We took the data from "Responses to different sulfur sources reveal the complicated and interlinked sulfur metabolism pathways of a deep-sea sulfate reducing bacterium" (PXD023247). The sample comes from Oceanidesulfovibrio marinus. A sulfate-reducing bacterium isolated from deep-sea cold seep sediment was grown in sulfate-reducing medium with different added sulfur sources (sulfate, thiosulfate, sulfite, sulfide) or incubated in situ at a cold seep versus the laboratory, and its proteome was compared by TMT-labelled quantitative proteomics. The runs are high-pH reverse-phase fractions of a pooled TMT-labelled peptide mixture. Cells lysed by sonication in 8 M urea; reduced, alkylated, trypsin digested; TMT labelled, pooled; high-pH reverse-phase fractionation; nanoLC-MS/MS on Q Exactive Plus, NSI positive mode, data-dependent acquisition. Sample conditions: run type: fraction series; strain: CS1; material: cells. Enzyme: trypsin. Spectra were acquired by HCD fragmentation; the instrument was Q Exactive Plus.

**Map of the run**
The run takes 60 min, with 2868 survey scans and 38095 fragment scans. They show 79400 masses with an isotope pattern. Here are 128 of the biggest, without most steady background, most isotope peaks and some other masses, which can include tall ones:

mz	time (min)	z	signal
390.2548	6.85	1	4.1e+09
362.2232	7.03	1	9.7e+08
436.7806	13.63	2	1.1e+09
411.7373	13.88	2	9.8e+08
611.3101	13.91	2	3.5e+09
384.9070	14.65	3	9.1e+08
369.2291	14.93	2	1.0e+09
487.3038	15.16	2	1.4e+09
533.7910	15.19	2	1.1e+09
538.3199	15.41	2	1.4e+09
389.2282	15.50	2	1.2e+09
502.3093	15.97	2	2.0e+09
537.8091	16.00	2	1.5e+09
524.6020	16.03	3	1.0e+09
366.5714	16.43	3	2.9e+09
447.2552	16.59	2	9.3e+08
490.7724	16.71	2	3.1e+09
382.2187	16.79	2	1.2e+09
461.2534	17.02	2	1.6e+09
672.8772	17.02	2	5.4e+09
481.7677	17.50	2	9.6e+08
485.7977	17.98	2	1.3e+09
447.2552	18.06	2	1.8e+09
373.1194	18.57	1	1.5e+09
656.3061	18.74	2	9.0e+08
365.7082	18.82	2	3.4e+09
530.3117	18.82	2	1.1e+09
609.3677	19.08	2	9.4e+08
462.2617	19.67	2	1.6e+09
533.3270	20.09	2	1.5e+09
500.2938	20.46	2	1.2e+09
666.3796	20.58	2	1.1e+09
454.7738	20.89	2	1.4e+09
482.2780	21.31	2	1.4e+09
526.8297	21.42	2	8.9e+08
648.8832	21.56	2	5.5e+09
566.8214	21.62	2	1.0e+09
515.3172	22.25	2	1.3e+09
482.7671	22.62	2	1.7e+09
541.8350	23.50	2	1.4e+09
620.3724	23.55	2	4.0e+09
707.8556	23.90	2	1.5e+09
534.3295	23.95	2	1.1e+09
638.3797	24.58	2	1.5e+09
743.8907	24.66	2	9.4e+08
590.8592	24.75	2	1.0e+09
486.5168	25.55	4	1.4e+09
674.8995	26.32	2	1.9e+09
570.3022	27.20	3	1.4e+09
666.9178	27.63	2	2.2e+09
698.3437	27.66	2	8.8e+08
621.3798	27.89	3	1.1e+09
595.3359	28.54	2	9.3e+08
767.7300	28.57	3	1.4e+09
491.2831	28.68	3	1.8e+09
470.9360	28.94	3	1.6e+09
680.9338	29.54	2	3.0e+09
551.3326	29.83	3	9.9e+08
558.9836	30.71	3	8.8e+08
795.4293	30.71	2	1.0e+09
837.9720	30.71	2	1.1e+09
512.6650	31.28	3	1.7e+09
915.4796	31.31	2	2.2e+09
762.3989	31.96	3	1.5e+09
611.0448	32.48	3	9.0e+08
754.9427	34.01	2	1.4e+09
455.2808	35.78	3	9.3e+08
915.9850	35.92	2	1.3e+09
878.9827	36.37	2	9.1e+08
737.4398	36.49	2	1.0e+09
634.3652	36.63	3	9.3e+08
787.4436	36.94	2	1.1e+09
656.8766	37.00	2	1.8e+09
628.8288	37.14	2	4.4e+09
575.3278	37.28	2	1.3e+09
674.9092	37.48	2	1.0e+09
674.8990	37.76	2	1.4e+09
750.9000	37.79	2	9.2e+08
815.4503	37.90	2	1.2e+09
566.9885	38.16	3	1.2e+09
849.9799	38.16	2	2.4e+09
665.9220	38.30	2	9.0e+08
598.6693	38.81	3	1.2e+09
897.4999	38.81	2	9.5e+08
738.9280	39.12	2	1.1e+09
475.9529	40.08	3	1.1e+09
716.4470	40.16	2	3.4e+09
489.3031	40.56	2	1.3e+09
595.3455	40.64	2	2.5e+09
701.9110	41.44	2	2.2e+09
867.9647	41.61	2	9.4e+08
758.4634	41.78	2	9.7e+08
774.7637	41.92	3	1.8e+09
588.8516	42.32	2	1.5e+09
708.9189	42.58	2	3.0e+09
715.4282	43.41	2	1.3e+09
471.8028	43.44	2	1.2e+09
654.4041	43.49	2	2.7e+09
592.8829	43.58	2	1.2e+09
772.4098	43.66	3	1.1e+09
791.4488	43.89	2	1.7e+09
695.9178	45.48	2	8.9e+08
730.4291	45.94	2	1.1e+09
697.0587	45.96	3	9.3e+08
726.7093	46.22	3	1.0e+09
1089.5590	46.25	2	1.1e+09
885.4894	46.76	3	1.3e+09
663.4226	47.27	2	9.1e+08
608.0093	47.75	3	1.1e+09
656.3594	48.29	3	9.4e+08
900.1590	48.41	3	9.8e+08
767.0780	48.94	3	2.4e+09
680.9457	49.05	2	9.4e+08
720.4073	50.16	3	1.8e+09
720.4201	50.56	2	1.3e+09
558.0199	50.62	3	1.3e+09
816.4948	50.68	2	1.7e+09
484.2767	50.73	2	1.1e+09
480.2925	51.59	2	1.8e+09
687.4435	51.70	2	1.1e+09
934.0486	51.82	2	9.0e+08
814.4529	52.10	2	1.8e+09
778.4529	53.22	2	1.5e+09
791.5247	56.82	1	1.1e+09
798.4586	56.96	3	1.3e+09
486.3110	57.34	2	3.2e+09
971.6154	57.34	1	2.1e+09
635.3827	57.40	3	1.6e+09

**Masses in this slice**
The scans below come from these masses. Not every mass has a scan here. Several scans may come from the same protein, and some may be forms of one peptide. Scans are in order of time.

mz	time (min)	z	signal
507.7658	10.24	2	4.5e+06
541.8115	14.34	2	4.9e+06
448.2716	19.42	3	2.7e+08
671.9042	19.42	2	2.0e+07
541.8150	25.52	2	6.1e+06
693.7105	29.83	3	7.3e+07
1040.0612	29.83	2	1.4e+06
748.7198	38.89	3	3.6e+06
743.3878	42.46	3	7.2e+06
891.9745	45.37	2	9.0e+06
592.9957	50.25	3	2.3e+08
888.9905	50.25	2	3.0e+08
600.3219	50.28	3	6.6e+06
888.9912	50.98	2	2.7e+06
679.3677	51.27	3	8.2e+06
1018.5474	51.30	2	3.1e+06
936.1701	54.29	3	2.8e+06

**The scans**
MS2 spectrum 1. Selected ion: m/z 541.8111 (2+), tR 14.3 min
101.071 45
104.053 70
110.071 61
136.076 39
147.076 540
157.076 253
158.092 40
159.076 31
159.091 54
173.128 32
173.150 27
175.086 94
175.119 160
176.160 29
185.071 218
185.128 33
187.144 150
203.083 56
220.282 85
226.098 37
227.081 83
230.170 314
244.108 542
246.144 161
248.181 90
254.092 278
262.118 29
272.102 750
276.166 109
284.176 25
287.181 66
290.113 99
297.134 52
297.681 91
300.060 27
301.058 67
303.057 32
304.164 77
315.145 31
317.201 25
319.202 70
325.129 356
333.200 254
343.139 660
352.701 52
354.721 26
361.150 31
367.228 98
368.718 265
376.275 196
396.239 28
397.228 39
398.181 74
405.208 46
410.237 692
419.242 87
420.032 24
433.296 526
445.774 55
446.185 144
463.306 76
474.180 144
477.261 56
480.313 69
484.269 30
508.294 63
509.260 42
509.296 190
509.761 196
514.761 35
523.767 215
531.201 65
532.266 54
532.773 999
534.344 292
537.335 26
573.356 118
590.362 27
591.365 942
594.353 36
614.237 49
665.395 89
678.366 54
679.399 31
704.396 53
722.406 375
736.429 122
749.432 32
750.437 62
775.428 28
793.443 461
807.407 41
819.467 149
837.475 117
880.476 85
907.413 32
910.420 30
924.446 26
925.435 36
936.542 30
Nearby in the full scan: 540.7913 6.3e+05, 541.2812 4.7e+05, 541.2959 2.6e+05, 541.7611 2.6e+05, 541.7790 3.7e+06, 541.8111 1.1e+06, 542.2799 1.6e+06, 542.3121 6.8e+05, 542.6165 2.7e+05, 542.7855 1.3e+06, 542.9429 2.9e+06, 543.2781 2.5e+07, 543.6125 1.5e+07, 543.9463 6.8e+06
Sequence: [+229.1629]-HIGGAATVQ
Confidence in the match: near certain, 99%
Protein: HEAT repeat domain-containing protein (DQK91_12870, A0A6P1ZFV3)
Ions assigned:
101.071,Imm-Q
110.071,Imm-H
147.076,y1
230.170,whole tag
246.144,y2
297.681,b4++
333.200,b5++
367.228,b1
368.718,b6++
410.237,b7-H2O++
419.242,b7++
480.313,b2
537.335,b3
594.353,b4
665.395,b5
736.429,b6
819.467,b7-H2O
837.475,b7
936.542,b8

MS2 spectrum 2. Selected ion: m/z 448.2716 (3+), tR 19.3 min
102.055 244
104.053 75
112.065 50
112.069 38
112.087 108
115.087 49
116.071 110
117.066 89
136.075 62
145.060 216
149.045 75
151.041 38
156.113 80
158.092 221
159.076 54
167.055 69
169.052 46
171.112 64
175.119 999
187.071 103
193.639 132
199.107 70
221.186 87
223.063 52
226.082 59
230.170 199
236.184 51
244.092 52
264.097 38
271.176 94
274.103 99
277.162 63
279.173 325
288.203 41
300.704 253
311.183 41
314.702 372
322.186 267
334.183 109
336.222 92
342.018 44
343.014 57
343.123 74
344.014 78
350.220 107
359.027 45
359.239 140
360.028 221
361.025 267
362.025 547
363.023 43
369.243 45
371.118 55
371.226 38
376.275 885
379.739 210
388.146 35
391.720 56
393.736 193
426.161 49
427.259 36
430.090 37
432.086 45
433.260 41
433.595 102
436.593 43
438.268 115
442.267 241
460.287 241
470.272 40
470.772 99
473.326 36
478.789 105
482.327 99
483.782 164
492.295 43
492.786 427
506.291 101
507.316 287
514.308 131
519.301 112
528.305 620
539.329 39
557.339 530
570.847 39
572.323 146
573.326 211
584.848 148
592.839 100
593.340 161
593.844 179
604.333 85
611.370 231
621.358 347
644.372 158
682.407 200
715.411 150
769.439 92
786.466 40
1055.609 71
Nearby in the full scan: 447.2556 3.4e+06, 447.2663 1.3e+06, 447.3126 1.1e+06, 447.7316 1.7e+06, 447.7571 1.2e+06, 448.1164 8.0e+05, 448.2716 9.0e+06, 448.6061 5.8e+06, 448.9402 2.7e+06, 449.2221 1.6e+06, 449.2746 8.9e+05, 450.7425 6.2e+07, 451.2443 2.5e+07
Sequence: [+229.1629]-RLEASPTALR
Confidence in the match: near certain, 99%
Protein: HEAT repeat domain-containing protein (DQK91_12870, A0A6P1ZFV3)
Ions assigned:
102.055,Imm-E
112.087,Imm-R-NH3
158.092,y1-NH3
159.076,AS internal
171.112,PT-CO internal
175.119,y1
193.639,b1++
199.107,PT internal
230.170,whole tag
271.176,y2-NH3
279.173,y5++
288.203,y2
314.702,b3++
350.220,b4++
359.239,y3
393.736,b5++
433.260,b6-H2O++
442.267,b6++
460.287,y4
482.327,b2-NH3
483.782,b7-H2O++
492.786,b7++
519.301,b8-H2O++
528.305,b8++
539.329,y5-H2O
557.339,y5
584.848,b9++
611.370,b3-NH3
644.372,y6
682.407,b4-NH3
715.411,y7
769.439,b5-NH3
786.466,b5
1055.609,b8

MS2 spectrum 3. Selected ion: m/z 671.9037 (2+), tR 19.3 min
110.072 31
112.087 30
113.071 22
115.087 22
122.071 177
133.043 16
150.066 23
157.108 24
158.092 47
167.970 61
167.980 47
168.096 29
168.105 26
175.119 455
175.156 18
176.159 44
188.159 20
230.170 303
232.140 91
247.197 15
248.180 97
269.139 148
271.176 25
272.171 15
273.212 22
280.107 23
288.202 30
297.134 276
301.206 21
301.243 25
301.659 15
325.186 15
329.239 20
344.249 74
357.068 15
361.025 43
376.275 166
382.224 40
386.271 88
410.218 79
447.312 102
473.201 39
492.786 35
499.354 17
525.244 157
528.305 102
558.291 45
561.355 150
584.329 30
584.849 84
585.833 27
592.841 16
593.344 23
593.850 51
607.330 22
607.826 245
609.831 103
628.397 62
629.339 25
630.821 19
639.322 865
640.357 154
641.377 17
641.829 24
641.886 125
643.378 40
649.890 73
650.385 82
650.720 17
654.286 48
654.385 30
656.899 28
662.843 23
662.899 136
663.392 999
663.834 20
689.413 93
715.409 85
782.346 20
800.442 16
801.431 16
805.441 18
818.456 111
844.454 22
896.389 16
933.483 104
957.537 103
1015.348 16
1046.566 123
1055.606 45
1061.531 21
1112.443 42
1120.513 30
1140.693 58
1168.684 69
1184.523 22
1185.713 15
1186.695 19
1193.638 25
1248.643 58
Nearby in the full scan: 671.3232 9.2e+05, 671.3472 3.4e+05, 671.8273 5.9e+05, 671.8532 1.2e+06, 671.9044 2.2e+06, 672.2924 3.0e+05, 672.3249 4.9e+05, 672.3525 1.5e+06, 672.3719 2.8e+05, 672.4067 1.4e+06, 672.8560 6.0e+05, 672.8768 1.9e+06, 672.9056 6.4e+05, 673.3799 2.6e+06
Same neutral mass as scan 2, in a different charge state and at about the same time. Recurring here: that scan's b7++, b8, b8++, b9++, y1, y2 and y7.
Sequence: [+229.1629]-RLEASPTALR
Confidence in the match: near certain, 99%
Protein: HEAT repeat domain-containing protein (DQK91_12870, A0A6P1ZFV3)
Ions assigned:
112.087,Imm-R-NH3
157.108,y1-H2O
158.092,y1-NH3
175.119,y1
230.170,whole tag
271.176,y2-NH3
288.202,y2
386.271,b1
492.786,b7++
499.354,b2
528.305,b8++
584.849,b9++
628.397,b3
662.899,prec-H2O++
663.392,prec-NH3++
715.409,y7
844.454,y8
957.537,y9
1055.606,b8
1140.693,a9
1168.684,b9

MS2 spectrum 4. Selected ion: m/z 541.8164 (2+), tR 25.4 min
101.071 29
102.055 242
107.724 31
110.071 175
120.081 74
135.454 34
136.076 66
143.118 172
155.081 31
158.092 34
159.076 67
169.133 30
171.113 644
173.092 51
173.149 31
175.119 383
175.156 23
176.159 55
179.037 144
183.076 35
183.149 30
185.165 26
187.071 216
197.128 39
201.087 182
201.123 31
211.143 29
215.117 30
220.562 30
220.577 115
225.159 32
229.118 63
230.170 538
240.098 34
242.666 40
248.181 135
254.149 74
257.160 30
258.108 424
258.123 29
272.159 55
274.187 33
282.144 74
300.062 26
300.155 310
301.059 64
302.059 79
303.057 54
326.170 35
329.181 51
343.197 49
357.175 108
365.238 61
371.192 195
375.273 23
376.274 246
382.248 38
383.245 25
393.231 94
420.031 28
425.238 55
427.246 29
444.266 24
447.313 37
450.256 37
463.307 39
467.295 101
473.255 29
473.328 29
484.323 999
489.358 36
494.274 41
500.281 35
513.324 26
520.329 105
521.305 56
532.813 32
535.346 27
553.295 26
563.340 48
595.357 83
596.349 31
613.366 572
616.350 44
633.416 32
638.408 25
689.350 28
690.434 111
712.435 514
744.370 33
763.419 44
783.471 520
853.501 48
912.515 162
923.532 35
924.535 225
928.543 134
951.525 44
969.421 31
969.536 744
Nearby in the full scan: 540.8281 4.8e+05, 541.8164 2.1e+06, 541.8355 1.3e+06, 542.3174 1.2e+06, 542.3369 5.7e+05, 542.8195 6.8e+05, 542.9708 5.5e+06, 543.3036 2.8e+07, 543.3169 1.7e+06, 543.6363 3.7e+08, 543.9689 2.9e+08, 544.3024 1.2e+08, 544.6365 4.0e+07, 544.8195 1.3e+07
Sequence: IGEAVEPLVR
Confidence in the match: near certain, 99%
Protein: HEAT repeat domain-containing protein (DQK91_12870, A0A6P1ZFV3)
Ions assigned:
102.055,Imm-E
143.118,a2
158.092,y1-NH3
159.076,GE-CO internal
171.113,b2
173.092,EA-CO internal
175.119,y1
183.076,EA-H2O internal
183.149,PL-CO internal
187.071,GE internal
201.087,EA internal
201.123,VE-CO internal
211.143,PL internal
229.118,VE internal
240.098,GEA-H2O internal
257.160,y2-NH3
258.108,GEA internal
272.159,a3
274.187,y2
282.144,b3-H2O
300.155,b3
326.170,VEP internal
343.197,a4
357.175,GEAV internal
371.192,b4
467.295,y4-NH3
484.323,y4
532.813,prec-H2O++
595.357,y5-H2O
613.366,y5
712.435,y6
783.471,y7
912.515,y8
951.525,y9-H2O
969.536,y9

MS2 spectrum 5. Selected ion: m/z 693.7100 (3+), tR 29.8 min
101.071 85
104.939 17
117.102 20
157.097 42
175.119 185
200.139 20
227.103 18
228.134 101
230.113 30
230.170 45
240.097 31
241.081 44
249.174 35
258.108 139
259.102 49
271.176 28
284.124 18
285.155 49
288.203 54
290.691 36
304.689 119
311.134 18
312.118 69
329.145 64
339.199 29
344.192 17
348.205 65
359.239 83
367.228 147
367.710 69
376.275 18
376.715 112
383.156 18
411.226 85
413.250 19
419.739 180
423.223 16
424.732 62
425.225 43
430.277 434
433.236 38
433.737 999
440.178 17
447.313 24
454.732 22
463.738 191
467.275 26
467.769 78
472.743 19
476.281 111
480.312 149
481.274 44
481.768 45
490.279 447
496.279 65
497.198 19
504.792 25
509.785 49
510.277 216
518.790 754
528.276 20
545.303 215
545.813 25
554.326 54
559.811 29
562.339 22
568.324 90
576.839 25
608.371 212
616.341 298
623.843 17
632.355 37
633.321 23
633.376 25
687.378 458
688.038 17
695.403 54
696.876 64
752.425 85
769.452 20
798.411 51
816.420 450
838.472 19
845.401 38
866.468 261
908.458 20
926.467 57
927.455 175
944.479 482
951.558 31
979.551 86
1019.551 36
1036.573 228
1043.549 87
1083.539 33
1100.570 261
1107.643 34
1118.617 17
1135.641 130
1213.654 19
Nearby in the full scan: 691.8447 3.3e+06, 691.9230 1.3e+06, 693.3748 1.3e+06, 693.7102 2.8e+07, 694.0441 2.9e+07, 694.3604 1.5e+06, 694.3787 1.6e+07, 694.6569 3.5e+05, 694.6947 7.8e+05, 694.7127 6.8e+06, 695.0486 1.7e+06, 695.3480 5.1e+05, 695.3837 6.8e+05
Sequence: [+229.1629]-HLQSGNLGVQEAADAALR
Confidence in the match: near certain, 99%
Protein: HEAT repeat domain-containing protein (DQK91_12870, A0A6P1ZFV3)
Ions assigned:
101.071,Imm-Q
157.097,GV internal
175.119,y1
200.139,NL-CO internal
228.134,NL internal
230.113,QE-CO internal
230.170,whole tag
240.097,QE-H2O internal
258.108,QE internal
259.102,SGN internal
271.176,y2-NH3
285.155,GNL internal
288.203,y2
304.689,b3++
311.134,QEA-H2O internal
329.145,QEA internal
339.199,b4-H2O++
344.192,y7++
348.205,b4++
359.239,y3
367.228,b1
367.710,b5-H2O++
376.715,b5++
413.250,y4-NH3
424.732,b6-H2O++
425.225,b6-NH3++
430.277,y4
433.737,b6++
463.738,y9-H2O++
472.743,y9++
480.312,b2
481.274,b7-H2O++
481.768,b7-NH3++
490.279,b7++
509.785,b8-H2O++
510.277,b8-NH3++
518.790,b8++
528.276,y5-NH3
545.303,y5
559.811,b9-NH3++
568.324,b9++
608.371,b3
616.341,y6
623.843,b10-NH3++
632.355,b10++
687.378,y7
688.038,prec-NH3+++
695.403,b4
696.876,b11++
752.425,b5
798.411,y8-H2O
816.420,y8
838.472,a6
866.468,b6
926.467,y9-H2O
927.455,y9-NH3
944.479,y9
951.558,a7
979.551,b7
1019.551,b8-NH3
1036.573,b8
1043.549,y10
1083.539,y11-NH3
1100.570,y11
1107.643,a9
1118.617,b9-NH3
1135.641,b9
1213.654,y12

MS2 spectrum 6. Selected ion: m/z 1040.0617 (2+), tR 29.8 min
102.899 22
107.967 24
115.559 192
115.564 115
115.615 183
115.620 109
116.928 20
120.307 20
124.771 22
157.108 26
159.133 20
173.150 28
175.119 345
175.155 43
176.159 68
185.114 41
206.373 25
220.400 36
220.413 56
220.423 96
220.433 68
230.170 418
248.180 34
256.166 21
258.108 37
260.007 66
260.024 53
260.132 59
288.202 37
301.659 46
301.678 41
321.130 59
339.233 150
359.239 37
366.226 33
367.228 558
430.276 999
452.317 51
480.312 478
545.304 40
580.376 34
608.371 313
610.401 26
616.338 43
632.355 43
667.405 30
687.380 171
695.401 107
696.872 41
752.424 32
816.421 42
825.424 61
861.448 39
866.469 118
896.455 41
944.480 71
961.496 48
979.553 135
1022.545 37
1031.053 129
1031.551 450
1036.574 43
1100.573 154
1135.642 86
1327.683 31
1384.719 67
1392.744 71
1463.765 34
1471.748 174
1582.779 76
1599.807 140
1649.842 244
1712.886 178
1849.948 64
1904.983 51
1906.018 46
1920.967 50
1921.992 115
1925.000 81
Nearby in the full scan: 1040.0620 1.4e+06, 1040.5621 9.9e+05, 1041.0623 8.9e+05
Same neutral mass as scan 5, at another charge and at about the same time. Shared peaks include that scan's y3, y4, y5, y6, y7, y8, y9 and y11.
Sequence: [+229.1629]-HLQSGNLGVQEAADAALR
Confidence in the match: near certain, 99%
Protein: HEAT repeat domain-containing protein (DQK91_12870, A0A6P1ZFV3)
Ions assigned:
157.108,y1-H2O
175.119,y1
230.170,whole tag
256.166,AAL internal
258.108,QE internal
288.202,y2
339.233,a1
359.239,y3
367.228,b1
430.276,y4
452.317,a2
480.312,b2
545.304,y5
580.376,a3
608.371,b3
616.338,y6
632.355,b10++
667.405,a4
687.380,y7
695.401,b4
696.872,b11++
752.424,b5
816.421,y8
825.424,b14++
866.469,b6
896.455,b16++
944.480,y9
979.553,b7
1031.053,prec-H2O++
1031.551,prec-NH3++
1036.574,b8
1100.573,y11
1135.642,b9
1327.683,y13
1384.719,y14
1392.744,b11
1463.765,b12
1471.748,y15
1582.779,y16-NH3
1599.807,y16
1649.842,b14
1712.886,y17
1904.983,b17

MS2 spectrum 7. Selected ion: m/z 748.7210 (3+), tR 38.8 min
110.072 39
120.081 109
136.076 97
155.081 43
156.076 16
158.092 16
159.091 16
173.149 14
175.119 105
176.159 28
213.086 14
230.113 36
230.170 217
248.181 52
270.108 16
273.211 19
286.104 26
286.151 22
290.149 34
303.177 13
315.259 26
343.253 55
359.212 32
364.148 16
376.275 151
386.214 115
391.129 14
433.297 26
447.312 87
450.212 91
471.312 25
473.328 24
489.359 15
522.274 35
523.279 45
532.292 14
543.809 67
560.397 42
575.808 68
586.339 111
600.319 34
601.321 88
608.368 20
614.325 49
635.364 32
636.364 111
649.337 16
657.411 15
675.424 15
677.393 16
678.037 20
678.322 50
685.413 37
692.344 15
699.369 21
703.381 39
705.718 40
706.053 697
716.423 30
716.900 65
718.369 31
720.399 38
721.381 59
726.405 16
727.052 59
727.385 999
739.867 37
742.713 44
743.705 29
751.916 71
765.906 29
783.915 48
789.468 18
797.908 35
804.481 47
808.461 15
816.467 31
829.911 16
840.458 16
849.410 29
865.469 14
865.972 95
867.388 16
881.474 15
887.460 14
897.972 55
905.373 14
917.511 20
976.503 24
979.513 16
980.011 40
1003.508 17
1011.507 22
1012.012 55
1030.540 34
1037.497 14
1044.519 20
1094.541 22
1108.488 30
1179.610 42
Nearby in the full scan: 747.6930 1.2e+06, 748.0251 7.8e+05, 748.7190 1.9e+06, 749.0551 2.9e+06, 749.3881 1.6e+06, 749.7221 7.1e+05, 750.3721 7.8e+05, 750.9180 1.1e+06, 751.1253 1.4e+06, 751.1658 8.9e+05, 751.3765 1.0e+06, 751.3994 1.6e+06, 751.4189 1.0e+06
Sequence: [+229.1629]-LQDVFM[+15.9949]DK[+229.1629]DLDM[+15.9949]QR
Confidence in the match: near certain, 99%
Protein: HEAT repeat domain-containing protein (DQK91_12870, A0A6P1ZFV3)
Ions assigned:
120.081,Imm-F
158.092,y1-NH3
175.119,y1
230.170,whole tag
286.151,y2-NH3
303.177,y2
315.259,a1
343.253,b1
386.214,y3-CH4SO
450.212,y3
471.312,b2
543.809,y7-CH4SO++
575.808,y7++
586.339,b3
614.325,y5-CH4SO
657.411,a4
678.322,y5
685.413,b4
726.405,b8++
727.385,prec-CH4SO+++
742.713,prec-H2O+++
783.915,b9++
797.908,y11-CH4SO++
829.911,y11++
840.458,b10++
897.972,b11++
979.513,b6
1030.540,b7-CH4SO
1094.541,b7

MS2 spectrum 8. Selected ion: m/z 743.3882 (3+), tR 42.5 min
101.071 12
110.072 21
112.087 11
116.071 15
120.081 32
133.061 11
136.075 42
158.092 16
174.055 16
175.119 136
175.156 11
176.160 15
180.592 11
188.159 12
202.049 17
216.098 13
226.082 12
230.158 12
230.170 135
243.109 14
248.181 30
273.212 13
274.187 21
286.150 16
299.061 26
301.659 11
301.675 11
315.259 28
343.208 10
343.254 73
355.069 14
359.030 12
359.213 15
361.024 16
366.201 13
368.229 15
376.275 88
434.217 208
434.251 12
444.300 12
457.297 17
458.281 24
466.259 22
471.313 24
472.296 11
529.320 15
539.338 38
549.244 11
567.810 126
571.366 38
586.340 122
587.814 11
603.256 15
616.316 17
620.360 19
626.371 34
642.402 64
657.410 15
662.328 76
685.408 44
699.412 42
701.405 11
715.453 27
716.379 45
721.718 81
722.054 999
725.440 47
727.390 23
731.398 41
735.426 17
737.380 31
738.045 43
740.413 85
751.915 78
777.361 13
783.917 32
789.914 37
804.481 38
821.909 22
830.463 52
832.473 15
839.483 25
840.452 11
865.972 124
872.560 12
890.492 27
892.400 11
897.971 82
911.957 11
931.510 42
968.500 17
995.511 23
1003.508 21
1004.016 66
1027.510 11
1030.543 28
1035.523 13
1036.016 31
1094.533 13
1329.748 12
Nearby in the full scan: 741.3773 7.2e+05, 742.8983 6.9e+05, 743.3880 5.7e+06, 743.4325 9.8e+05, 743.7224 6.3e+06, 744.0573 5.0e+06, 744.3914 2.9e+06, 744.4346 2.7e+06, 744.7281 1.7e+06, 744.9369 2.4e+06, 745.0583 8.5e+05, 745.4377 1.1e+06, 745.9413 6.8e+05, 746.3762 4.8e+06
Against scan 7, this peptide measures about 16.00 Da lighter. The peaks in common include scan 7's b2, b3, b4, b7, b9++, b10++, b11++ and y1. Shifted by that mass, divided by the ion's charge: scan 7's y3 to 434.217, y5 to 662.328, y7++ to 567.810, y11++ to 821.909.
Sequence: [+229.1629]-LQDVFM[+15.9949]DK[+229.1629]DLDMQR
Confidence in the match: near certain, 99%
Protein: HEAT repeat domain-containing protein (DQK91_12870, A0A6P1ZFV3)
Ions assigned:
101.071,Imm-Q
112.087,Imm-R-NH3
120.081,Imm-F
158.092,y1-NH3
175.119,y1
230.170,whole tag
286.150,y2-NH3
315.259,a1
343.254,b1
434.217,y3
471.313,b2
549.244,y4
567.810,y7++
586.340,b3
616.316,y8-H2O++
657.410,a4
662.328,y5
685.408,b4
701.405,DK[+229.1629]DL internal
722.054,prec-CH4SO+++
737.380,prec-H2O+++
777.361,y6
783.917,b9++
789.914,y11-CH4SO++
804.481,a5
821.909,y11++
832.473,b5
840.452,b10++
897.971,b11++
1027.510,b13++
1030.543,b7-CH4SO
1094.533,b7

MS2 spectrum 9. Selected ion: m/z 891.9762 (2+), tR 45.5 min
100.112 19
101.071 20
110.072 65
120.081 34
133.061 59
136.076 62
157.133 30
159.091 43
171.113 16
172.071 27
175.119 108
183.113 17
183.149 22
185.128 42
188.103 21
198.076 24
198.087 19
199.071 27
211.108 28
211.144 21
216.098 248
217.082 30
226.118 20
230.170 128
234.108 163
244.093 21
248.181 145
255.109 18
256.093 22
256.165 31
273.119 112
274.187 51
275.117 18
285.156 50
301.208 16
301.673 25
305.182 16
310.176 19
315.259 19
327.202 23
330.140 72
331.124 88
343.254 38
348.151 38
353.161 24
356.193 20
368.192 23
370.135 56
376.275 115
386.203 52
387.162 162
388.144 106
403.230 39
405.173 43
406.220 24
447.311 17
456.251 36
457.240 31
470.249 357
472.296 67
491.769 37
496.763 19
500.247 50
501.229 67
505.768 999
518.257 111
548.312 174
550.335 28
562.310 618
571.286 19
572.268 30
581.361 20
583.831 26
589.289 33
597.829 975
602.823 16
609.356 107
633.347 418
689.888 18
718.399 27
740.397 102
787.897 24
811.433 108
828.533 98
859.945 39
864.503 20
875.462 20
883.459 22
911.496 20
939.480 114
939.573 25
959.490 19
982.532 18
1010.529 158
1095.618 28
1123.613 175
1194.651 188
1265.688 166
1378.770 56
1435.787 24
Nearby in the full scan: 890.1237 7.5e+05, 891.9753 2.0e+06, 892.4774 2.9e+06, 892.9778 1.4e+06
Sequence: [+229.1629]-IEHMAQALAAIGNTN
Confidence in the match: near certain, 99%
Protein: HEAT repeat domain-containing protein (DQK91_12870, A0A6P1ZFV3)
Ions assigned:
101.071,Imm-Q
110.072,Imm-H
133.061,y1
157.133,AL-CO internal
171.113,IG internal
172.071,GN internal
185.128,AL internal
216.098,y2-H2O
217.082,y2-NH3
230.170,whole tag
234.108,y2
255.109,GNT-H2O internal
256.165,ALA internal
273.119,GNT internal
285.156,IGN internal
315.259,a1
327.202,ALAA internal
330.140,y3-H2O
331.124,y3-NH3
343.254,b1
348.151,y3
356.193,AIGN internal
386.203,IGNT internal
387.162,y4-H2O
388.144,y4-NH3
405.173,y4
472.296,b2
496.763,b7-H2O++
500.247,y5-H2O
501.229,y5-NH3
505.768,b7++
518.257,y5
562.310,b8++
571.286,y6-H2O
572.268,y6-NH3
581.361,a3
589.289,y6
597.829,b9++
609.356,b3
633.347,b10++
689.888,b11++
718.399,b12++
740.397,b4
811.433,b5
883.459,prec-NH3++
982.532,a7
1010.529,b7
1095.618,a8
1123.613,b8
1194.651,b9
1265.688,b10
1378.770,b11
1435.787,b12

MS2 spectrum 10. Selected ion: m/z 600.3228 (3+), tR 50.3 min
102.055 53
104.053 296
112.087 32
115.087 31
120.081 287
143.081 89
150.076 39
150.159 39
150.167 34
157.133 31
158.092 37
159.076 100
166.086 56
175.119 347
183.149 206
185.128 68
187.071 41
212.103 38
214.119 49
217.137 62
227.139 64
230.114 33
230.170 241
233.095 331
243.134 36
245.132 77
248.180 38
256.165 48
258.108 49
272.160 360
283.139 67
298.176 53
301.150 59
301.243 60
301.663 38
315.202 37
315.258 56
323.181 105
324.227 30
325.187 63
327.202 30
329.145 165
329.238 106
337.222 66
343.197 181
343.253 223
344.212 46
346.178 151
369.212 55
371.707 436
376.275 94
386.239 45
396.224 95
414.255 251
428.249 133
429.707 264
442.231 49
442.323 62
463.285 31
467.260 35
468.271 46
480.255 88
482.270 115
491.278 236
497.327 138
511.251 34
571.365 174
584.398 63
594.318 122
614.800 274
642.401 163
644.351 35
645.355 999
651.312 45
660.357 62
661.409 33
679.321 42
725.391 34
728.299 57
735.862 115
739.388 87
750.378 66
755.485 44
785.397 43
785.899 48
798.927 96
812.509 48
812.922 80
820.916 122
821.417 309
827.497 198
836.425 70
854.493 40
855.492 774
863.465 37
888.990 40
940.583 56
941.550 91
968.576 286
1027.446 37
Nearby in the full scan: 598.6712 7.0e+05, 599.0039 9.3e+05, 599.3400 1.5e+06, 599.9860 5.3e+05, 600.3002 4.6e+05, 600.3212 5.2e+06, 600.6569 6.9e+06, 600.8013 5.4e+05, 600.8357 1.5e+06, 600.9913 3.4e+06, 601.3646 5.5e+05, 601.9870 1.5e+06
Sequence: [+229.1629]-VIEALGEIGGESAFR plus a sodium ion in place of a proton (+21.982 Da), site not determined
Confidence in the match: very likely, 90%
Protein: HEAT repeat domain-containing protein (DQK91_12870, A0A6P1ZFV3)
Ions assigned:
102.055,Imm-E
112.087,Imm-R-NH3
120.081,Imm-F
158.092,y1-NH3
175.119,y1
230.170,whole tag
301.243,a1
329.238,b1
442.323,b2
480.255,y4
571.365,b3
594.318,prec-H2O+++
614.800,y12++
642.401,b4
679.321,y13++
735.862,y14++
755.485,b5
812.509,b6
836.425,y8
1027.446,y10-NH3

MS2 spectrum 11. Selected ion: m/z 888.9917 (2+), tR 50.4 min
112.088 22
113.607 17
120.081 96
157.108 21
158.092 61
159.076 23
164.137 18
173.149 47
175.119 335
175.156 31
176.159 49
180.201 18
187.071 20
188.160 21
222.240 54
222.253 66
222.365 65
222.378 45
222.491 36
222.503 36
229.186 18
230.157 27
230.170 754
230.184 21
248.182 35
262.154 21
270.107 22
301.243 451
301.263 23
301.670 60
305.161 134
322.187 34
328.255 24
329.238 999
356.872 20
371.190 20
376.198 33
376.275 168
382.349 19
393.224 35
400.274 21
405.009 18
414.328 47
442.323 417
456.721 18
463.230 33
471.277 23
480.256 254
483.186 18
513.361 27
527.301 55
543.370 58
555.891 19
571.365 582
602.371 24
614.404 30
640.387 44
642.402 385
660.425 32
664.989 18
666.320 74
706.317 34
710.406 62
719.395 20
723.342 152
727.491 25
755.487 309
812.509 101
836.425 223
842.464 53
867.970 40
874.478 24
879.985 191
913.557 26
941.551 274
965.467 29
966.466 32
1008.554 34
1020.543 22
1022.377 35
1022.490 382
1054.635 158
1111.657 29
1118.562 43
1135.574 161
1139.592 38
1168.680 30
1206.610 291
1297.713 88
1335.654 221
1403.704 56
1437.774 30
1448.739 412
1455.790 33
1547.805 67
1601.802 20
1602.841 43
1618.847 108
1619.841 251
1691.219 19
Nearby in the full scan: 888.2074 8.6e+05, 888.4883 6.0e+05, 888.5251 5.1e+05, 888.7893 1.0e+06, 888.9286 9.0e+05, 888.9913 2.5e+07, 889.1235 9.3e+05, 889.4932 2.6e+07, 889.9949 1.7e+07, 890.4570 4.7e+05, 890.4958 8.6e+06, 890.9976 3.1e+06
Against scan 10, the neutral mass is about 21.98 Da lighter. Shared peaks include that scan's b2, b3, b4, b5, b6, y1, y4 and y8.
Sequence: [+229.1629]-VIEALGEIGGESAFR
Confidence in the match: near certain, 99%
Protein: HEAT repeat domain-containing protein (DQK91_12870, A0A6P1ZFV3)
Ions assigned:
112.088,Imm-R-NH3
120.081,Imm-F
157.108,y1-H2O
158.092,y1-NH3
159.076,SA internal
175.119,y1
187.071,GE internal
230.170,whole tag
301.243,a1
305.161,y2-NH3
322.187,y2
329.238,b1
371.190,EALG internal
376.198,y3-NH3
393.224,y3
414.328,a2
442.323,b2
463.230,y4-NH3
480.256,y4
543.370,a3
571.365,b3
614.404,a4
642.402,b4
666.320,y6
706.317,y7-NH3
723.342,y7
727.491,a5
755.487,b5
812.509,b6
836.425,y8
879.985,prec-H2O++
913.557,a7
941.551,b7
965.467,y9
966.466,y9 13C
1022.490,y10
1054.635,b8
1111.657,b9
1135.574,y11
1168.680,b10
1206.610,y12
1297.713,b11
1335.654,y13
1437.774,b13-H2O
1448.739,y14
1455.790,b13

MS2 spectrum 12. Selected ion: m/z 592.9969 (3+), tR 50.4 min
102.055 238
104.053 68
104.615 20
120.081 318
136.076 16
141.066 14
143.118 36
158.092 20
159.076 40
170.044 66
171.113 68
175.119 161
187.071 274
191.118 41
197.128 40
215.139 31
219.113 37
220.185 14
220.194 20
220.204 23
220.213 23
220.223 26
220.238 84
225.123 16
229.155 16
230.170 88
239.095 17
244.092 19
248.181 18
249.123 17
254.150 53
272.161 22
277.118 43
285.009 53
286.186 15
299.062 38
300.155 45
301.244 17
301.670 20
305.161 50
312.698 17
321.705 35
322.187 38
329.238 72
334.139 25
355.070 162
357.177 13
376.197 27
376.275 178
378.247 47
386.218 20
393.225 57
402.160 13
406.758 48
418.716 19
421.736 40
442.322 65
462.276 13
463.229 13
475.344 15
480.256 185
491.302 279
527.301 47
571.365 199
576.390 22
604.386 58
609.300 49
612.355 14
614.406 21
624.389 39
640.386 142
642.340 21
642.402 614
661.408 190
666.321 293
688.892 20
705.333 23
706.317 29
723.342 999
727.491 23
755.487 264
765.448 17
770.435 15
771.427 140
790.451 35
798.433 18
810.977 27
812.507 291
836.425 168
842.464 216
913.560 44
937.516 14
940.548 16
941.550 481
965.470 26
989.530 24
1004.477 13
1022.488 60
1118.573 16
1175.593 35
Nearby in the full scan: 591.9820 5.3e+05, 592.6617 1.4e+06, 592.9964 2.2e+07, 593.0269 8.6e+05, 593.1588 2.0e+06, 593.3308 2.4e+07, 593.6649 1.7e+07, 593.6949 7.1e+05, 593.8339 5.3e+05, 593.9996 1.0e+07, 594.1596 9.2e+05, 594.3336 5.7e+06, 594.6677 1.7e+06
The same neutral mass as scan 11, in a different charge state and at about the same time. Shared peaks include that scan's y2, y3, y4, y6, y7, y8, y9 and y10.
Sequence: [+229.1629]-VIEALGEIGGESAFR
Confidence in the match: near certain, 99%
Protein: HEAT repeat domain-containing protein (DQK91_12870, A0A6P1ZFV3)
Ions assigned:
102.055,Imm-E
120.081,Imm-F
141.066,SA-H2O internal
143.118,LG-CO internal
158.092,y1-NH3
159.076,SA internal
171.113,LG internal
175.119,y1
187.071,GE internal
191.118,AF-CO internal
219.113,AF internal
230.170,whole tag
244.092,GGE internal
300.155,LGE internal
301.244,a1
305.161,y2-NH3
322.187,y2
329.238,b1
357.177,GEIG internal
376.197,y3-NH3
393.225,y3
418.716,y8++
442.322,b2
463.229,y4-NH3
480.256,y4
571.365,b3
609.300,y5
614.406,a4
624.389,b4-H2O
642.402,b4
666.321,y6
705.333,y7-H2O
706.317,y7-NH3
723.342,y7
727.491,a5
755.487,b5
812.507,b6
836.425,y8
913.560,a7
941.550,b7
965.470,y9
1004.477,y10-H2O
1022.488,y10

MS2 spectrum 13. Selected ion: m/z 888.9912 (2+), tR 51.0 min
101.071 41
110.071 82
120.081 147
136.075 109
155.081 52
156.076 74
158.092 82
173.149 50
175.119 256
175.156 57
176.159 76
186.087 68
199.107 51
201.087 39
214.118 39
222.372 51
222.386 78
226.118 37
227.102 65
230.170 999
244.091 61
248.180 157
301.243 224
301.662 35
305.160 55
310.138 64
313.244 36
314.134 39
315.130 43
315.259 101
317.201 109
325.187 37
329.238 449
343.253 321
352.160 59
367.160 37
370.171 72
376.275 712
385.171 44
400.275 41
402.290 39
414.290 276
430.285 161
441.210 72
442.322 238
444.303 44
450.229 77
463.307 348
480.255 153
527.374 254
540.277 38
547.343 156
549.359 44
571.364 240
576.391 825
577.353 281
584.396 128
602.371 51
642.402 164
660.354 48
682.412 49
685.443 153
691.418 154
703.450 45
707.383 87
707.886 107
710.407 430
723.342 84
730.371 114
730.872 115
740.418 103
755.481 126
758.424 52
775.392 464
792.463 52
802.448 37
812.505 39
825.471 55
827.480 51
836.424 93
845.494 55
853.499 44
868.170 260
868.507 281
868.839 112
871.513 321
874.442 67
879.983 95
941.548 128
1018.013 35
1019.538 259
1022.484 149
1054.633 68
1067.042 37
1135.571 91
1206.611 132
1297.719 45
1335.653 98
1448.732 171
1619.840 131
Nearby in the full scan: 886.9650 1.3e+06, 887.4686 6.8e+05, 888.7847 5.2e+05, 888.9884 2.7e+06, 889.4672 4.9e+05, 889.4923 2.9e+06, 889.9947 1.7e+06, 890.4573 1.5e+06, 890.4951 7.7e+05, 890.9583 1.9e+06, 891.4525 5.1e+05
Same precursor as scan 11. The peaks in common include scan 11's y4, y7, y8, y10, y11, y12, y13 and y14.
Sequence: [+229.1629]-VIEALGEIGGESAFR
Confidence in the match: near certain, 99%
Protein: HEAT repeat domain-containing protein (DQK91_12870, A0A6P1ZFV3)
Ions assigned:
120.081,Imm-F
158.092,y1-NH3
175.119,y1
230.170,whole tag
244.091,GGE internal
301.243,a1
305.160,y2-NH3
329.238,b1
442.322,b2
480.255,y4
571.364,b3
642.402,b4
723.342,y7
755.481,b5
812.505,b6
836.424,y8
879.983,prec-H2O++
941.548,b7
1022.484,y10
1054.633,b8
1135.571,y11
1206.611,y12
1297.719,b11
1335.653,y13
1448.732,y14

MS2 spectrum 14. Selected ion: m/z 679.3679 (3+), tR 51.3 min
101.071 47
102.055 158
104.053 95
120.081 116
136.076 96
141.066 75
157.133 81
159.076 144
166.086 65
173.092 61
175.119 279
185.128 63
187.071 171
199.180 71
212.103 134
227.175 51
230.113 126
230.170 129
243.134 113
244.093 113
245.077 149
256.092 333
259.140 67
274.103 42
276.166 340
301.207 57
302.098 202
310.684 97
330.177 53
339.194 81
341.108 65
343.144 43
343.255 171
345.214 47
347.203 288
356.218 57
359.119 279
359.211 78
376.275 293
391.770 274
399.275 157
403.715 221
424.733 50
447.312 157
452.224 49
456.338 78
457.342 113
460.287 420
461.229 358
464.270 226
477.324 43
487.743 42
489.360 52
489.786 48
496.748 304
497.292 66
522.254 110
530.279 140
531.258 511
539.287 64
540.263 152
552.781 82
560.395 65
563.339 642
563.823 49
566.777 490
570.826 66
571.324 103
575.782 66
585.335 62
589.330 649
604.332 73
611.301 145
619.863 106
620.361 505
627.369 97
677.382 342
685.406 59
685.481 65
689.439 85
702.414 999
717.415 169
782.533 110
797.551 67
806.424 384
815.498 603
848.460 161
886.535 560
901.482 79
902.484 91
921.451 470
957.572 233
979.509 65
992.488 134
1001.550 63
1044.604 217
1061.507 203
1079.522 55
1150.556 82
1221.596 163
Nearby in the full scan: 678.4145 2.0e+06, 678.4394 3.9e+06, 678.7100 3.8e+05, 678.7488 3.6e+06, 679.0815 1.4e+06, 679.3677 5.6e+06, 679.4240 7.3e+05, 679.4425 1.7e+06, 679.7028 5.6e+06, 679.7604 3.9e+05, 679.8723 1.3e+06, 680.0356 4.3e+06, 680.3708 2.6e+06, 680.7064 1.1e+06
Sequence: [+229.1629]-AYVGGEDASAAILELATR
Confidence in the match: near certain, 99%
Protein: HEAT repeat domain-containing protein (DQK91_12870, A0A6P1ZFV3)
Ions assigned:
102.055,Imm-E
136.076,Imm-Y
141.066,AS-H2O internal
157.133,AI-CO internal
159.076,AS internal
173.092,AT internal
175.119,y1
185.128,AI internal
187.071,GE internal
199.180,IL-CO internal
212.103,ASA-H2O internal
227.175,IL internal
230.113,ASA internal
230.170,whole tag
243.134,LE internal
244.093,GGE internal
245.077,ED internal
256.092,DAS-H2O internal
259.140,y2-NH3
274.103,DAS internal
276.166,y2
301.207,b1
302.098,GED internal
330.177,y3-NH3
347.203,y3
356.218,ILE internal
359.119,GGED internal
460.287,y4
464.270,b2
563.339,b3
571.324,y5-H2O
589.330,y5
620.361,b4
677.382,b5
702.414,y6
806.424,b6
815.498,y7
886.535,y8
921.451,b7
957.572,y9
992.488,b8
1044.604,y10
1061.507,b9-H2O
1079.522,b9
1150.556,b10
1221.596,b11

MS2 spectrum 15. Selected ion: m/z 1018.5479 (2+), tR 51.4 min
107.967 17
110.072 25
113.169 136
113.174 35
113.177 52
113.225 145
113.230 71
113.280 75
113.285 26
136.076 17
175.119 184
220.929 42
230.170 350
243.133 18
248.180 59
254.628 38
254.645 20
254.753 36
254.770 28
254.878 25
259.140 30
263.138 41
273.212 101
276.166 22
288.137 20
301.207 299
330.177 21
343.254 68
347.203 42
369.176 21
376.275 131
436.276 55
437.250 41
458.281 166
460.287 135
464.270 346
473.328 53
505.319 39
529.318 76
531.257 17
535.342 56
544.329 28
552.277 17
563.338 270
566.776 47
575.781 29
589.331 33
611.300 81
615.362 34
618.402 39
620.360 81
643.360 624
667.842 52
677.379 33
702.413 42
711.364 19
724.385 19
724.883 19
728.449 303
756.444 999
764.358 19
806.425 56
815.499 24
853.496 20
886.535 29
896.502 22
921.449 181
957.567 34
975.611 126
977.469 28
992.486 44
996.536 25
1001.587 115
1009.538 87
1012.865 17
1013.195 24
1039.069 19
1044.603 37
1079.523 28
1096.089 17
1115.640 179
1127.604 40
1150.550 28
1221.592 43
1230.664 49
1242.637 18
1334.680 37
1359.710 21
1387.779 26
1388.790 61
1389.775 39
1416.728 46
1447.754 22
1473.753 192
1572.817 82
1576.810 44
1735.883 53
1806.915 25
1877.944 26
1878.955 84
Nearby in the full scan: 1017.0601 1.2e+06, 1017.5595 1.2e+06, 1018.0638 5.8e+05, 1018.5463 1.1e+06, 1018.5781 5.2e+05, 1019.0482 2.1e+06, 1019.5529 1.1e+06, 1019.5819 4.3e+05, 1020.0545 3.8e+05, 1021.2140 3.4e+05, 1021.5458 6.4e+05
The same neutral mass as scan 14, in a different charge state and at about the same time. The peaks in common include scan 14's y3, y4, y5, y6, y7, y8, y9 and y10.
Sequence: [+229.1629]-AYVGGEDASAAILELATR
Confidence in the match: near certain, 99%
Protein: HEAT repeat domain-containing protein (DQK91_12870, A0A6P1ZFV3)
Ions assigned:
136.076,Imm-Y
175.119,y1
230.170,whole tag
259.140,y2-NH3
273.212,a1
276.166,y2
301.207,b1
330.177,y3-NH3
347.203,y3
436.276,a2
460.287,y4
464.270,b2
535.342,a3
563.338,b3
589.331,y5
620.360,b4
677.379,b5
702.413,y6
806.425,b6
815.499,y7
886.535,y8
921.449,b7
957.567,y9
992.486,b8
1009.538,prec-H2O++
1044.603,y10
1079.523,b9
1115.640,y11
1150.550,b10
1221.592,b11
1230.664,y12
1334.680,b12
1359.710,y13
1416.728,y14
1447.754,b13
1473.753,y15
1572.817,y16
1576.810,b14
1735.883,y17

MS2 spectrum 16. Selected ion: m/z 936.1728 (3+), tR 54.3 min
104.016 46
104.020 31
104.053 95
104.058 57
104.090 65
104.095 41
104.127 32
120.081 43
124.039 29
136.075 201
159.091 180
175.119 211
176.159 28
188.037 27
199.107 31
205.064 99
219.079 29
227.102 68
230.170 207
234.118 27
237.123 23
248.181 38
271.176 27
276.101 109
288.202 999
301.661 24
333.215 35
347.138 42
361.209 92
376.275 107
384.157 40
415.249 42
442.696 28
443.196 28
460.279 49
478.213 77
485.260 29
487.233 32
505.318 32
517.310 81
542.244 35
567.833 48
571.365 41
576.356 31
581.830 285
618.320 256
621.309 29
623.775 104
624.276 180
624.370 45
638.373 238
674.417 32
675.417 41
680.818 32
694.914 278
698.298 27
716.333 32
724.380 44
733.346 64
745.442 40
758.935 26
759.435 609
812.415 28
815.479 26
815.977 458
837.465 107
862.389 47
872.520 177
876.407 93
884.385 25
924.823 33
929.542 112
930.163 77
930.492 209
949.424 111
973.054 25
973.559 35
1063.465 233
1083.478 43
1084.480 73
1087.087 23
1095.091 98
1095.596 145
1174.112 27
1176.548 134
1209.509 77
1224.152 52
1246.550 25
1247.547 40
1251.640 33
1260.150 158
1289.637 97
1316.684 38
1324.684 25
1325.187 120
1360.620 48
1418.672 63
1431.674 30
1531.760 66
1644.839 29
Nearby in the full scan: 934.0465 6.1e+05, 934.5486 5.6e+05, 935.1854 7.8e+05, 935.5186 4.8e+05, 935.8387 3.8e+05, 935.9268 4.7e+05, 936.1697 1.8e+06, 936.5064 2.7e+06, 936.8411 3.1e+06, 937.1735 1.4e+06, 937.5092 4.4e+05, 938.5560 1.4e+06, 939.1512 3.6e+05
Sequence: [+229.1629]-MVSK[+229.1629]EEILELLNSEDSQDIR
Confidence in the match: near certain, 99%
Protein: HEAT repeat domain-containing protein (DQK91_12870, A0A6P1ZFV3)
Ions assigned:
104.053,Imm-M
175.119,y1
230.170,whole tag
271.176,y2-NH3
288.202,y2
333.215,a1
361.209,b1
460.279,b2
485.260,EEIL internal
517.310,b5++
581.830,b6++
618.320,y5
638.373,b7++
694.914,b8++
733.346,y6
759.435,b9++
815.977,b10++
862.389,y7
872.520,b11++
929.542,b12++
930.163,prec-H2O+++
930.492,prec-NH3+++
949.424,y8
973.054,b13++
973.559,b13++ 13C
1063.465,y9
1095.091,b15++
1095.596,b15++ 13C
1174.112,y18++
1176.548,y10
1251.640,b18-NH3++
1260.150,b18++
1289.637,y11
1316.684,b19++
1418.672,y12
1531.760,y13
1644.839,y14

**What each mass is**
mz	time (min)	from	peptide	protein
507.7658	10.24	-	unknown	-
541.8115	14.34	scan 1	[+229.1629]-HIGGAATVQ	HEAT repeat domain-containing protein (A0A6P1ZFV3)
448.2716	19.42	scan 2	[+229.1629]-RLEASPTALR	HEAT repeat domain-containing protein (A0A6P1ZFV3)
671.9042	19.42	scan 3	[+229.1629]-RLEASPTALR	HEAT repeat domain-containing protein (A0A6P1ZFV3)
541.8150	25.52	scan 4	IGEAVEPLVR	HEAT repeat domain-containing protein (A0A6P1ZFV3)
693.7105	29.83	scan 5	[+229.1629]-HLQSGNLGVQEAADAALR	HEAT repeat domain-containing protein (A0A6P1ZFV3)
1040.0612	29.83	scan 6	[+229.1629]-HLQSGNLGVQEAADAALR	HEAT repeat domain-containing protein (A0A6P1ZFV3)
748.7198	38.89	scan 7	[+229.1629]-LQDVFM[+15.9949]DK[+229.1629]DLDM[+15.9949]QR	HEAT repeat domain-containing protein (A0A6P1ZFV3)
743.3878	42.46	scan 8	[+229.1629]-LQDVFM[+15.9949]DK[+229.1629]DLDMQR	HEAT repeat domain-containing protein (A0A6P1ZFV3)
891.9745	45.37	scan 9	[+229.1629]-IEHMAQALAAIGNTN	HEAT repeat domain-containing protein (A0A6P1ZFV3)
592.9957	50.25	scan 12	[+229.1629]-VIEALGEIGGESAFR	HEAT repeat domain-containing protein (A0A6P1ZFV3)
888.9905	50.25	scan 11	[+229.1629]-VIEALGEIGGESAFR	HEAT repeat domain-containing protein (A0A6P1ZFV3)
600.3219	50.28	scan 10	[+229.1629]-VIEALGEIGGESAFR with a sodium ion in place of a proton (+21.982 Da); the site is not settled	HEAT repeat domain-containing protein (A0A6P1ZFV3)
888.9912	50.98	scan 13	[+229.1629]-VIEALGEIGGESAFR	HEAT repeat domain-containing protein (A0A6P1ZFV3)
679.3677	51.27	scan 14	[+229.1629]-AYVGGEDASAAILELATR	HEAT repeat domain-containing protein (A0A6P1ZFV3)
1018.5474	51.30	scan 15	[+229.1629]-AYVGGEDASAAILELATR	HEAT repeat domain-containing protein (A0A6P1ZFV3)
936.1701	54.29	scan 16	[+229.1629]-MVSK[+229.1629]EEILELLNSEDSQDIR	HEAT repeat domain-containing protein (A0A6P1ZFV3)

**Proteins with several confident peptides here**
- Scans 1, 2, 3, 4, 5, 6, 7, 8, 9, 10, 11, 12, 13, 14, 15 and 16: 9 peptides of HEAT repeat domain-containing protein (DQK91_12870, A0A6P1ZFV3). These scans cover residues 1-20, 31-67, 226-235, 286-303, 313-327, 360-373 and 596-610 of its 639 residues.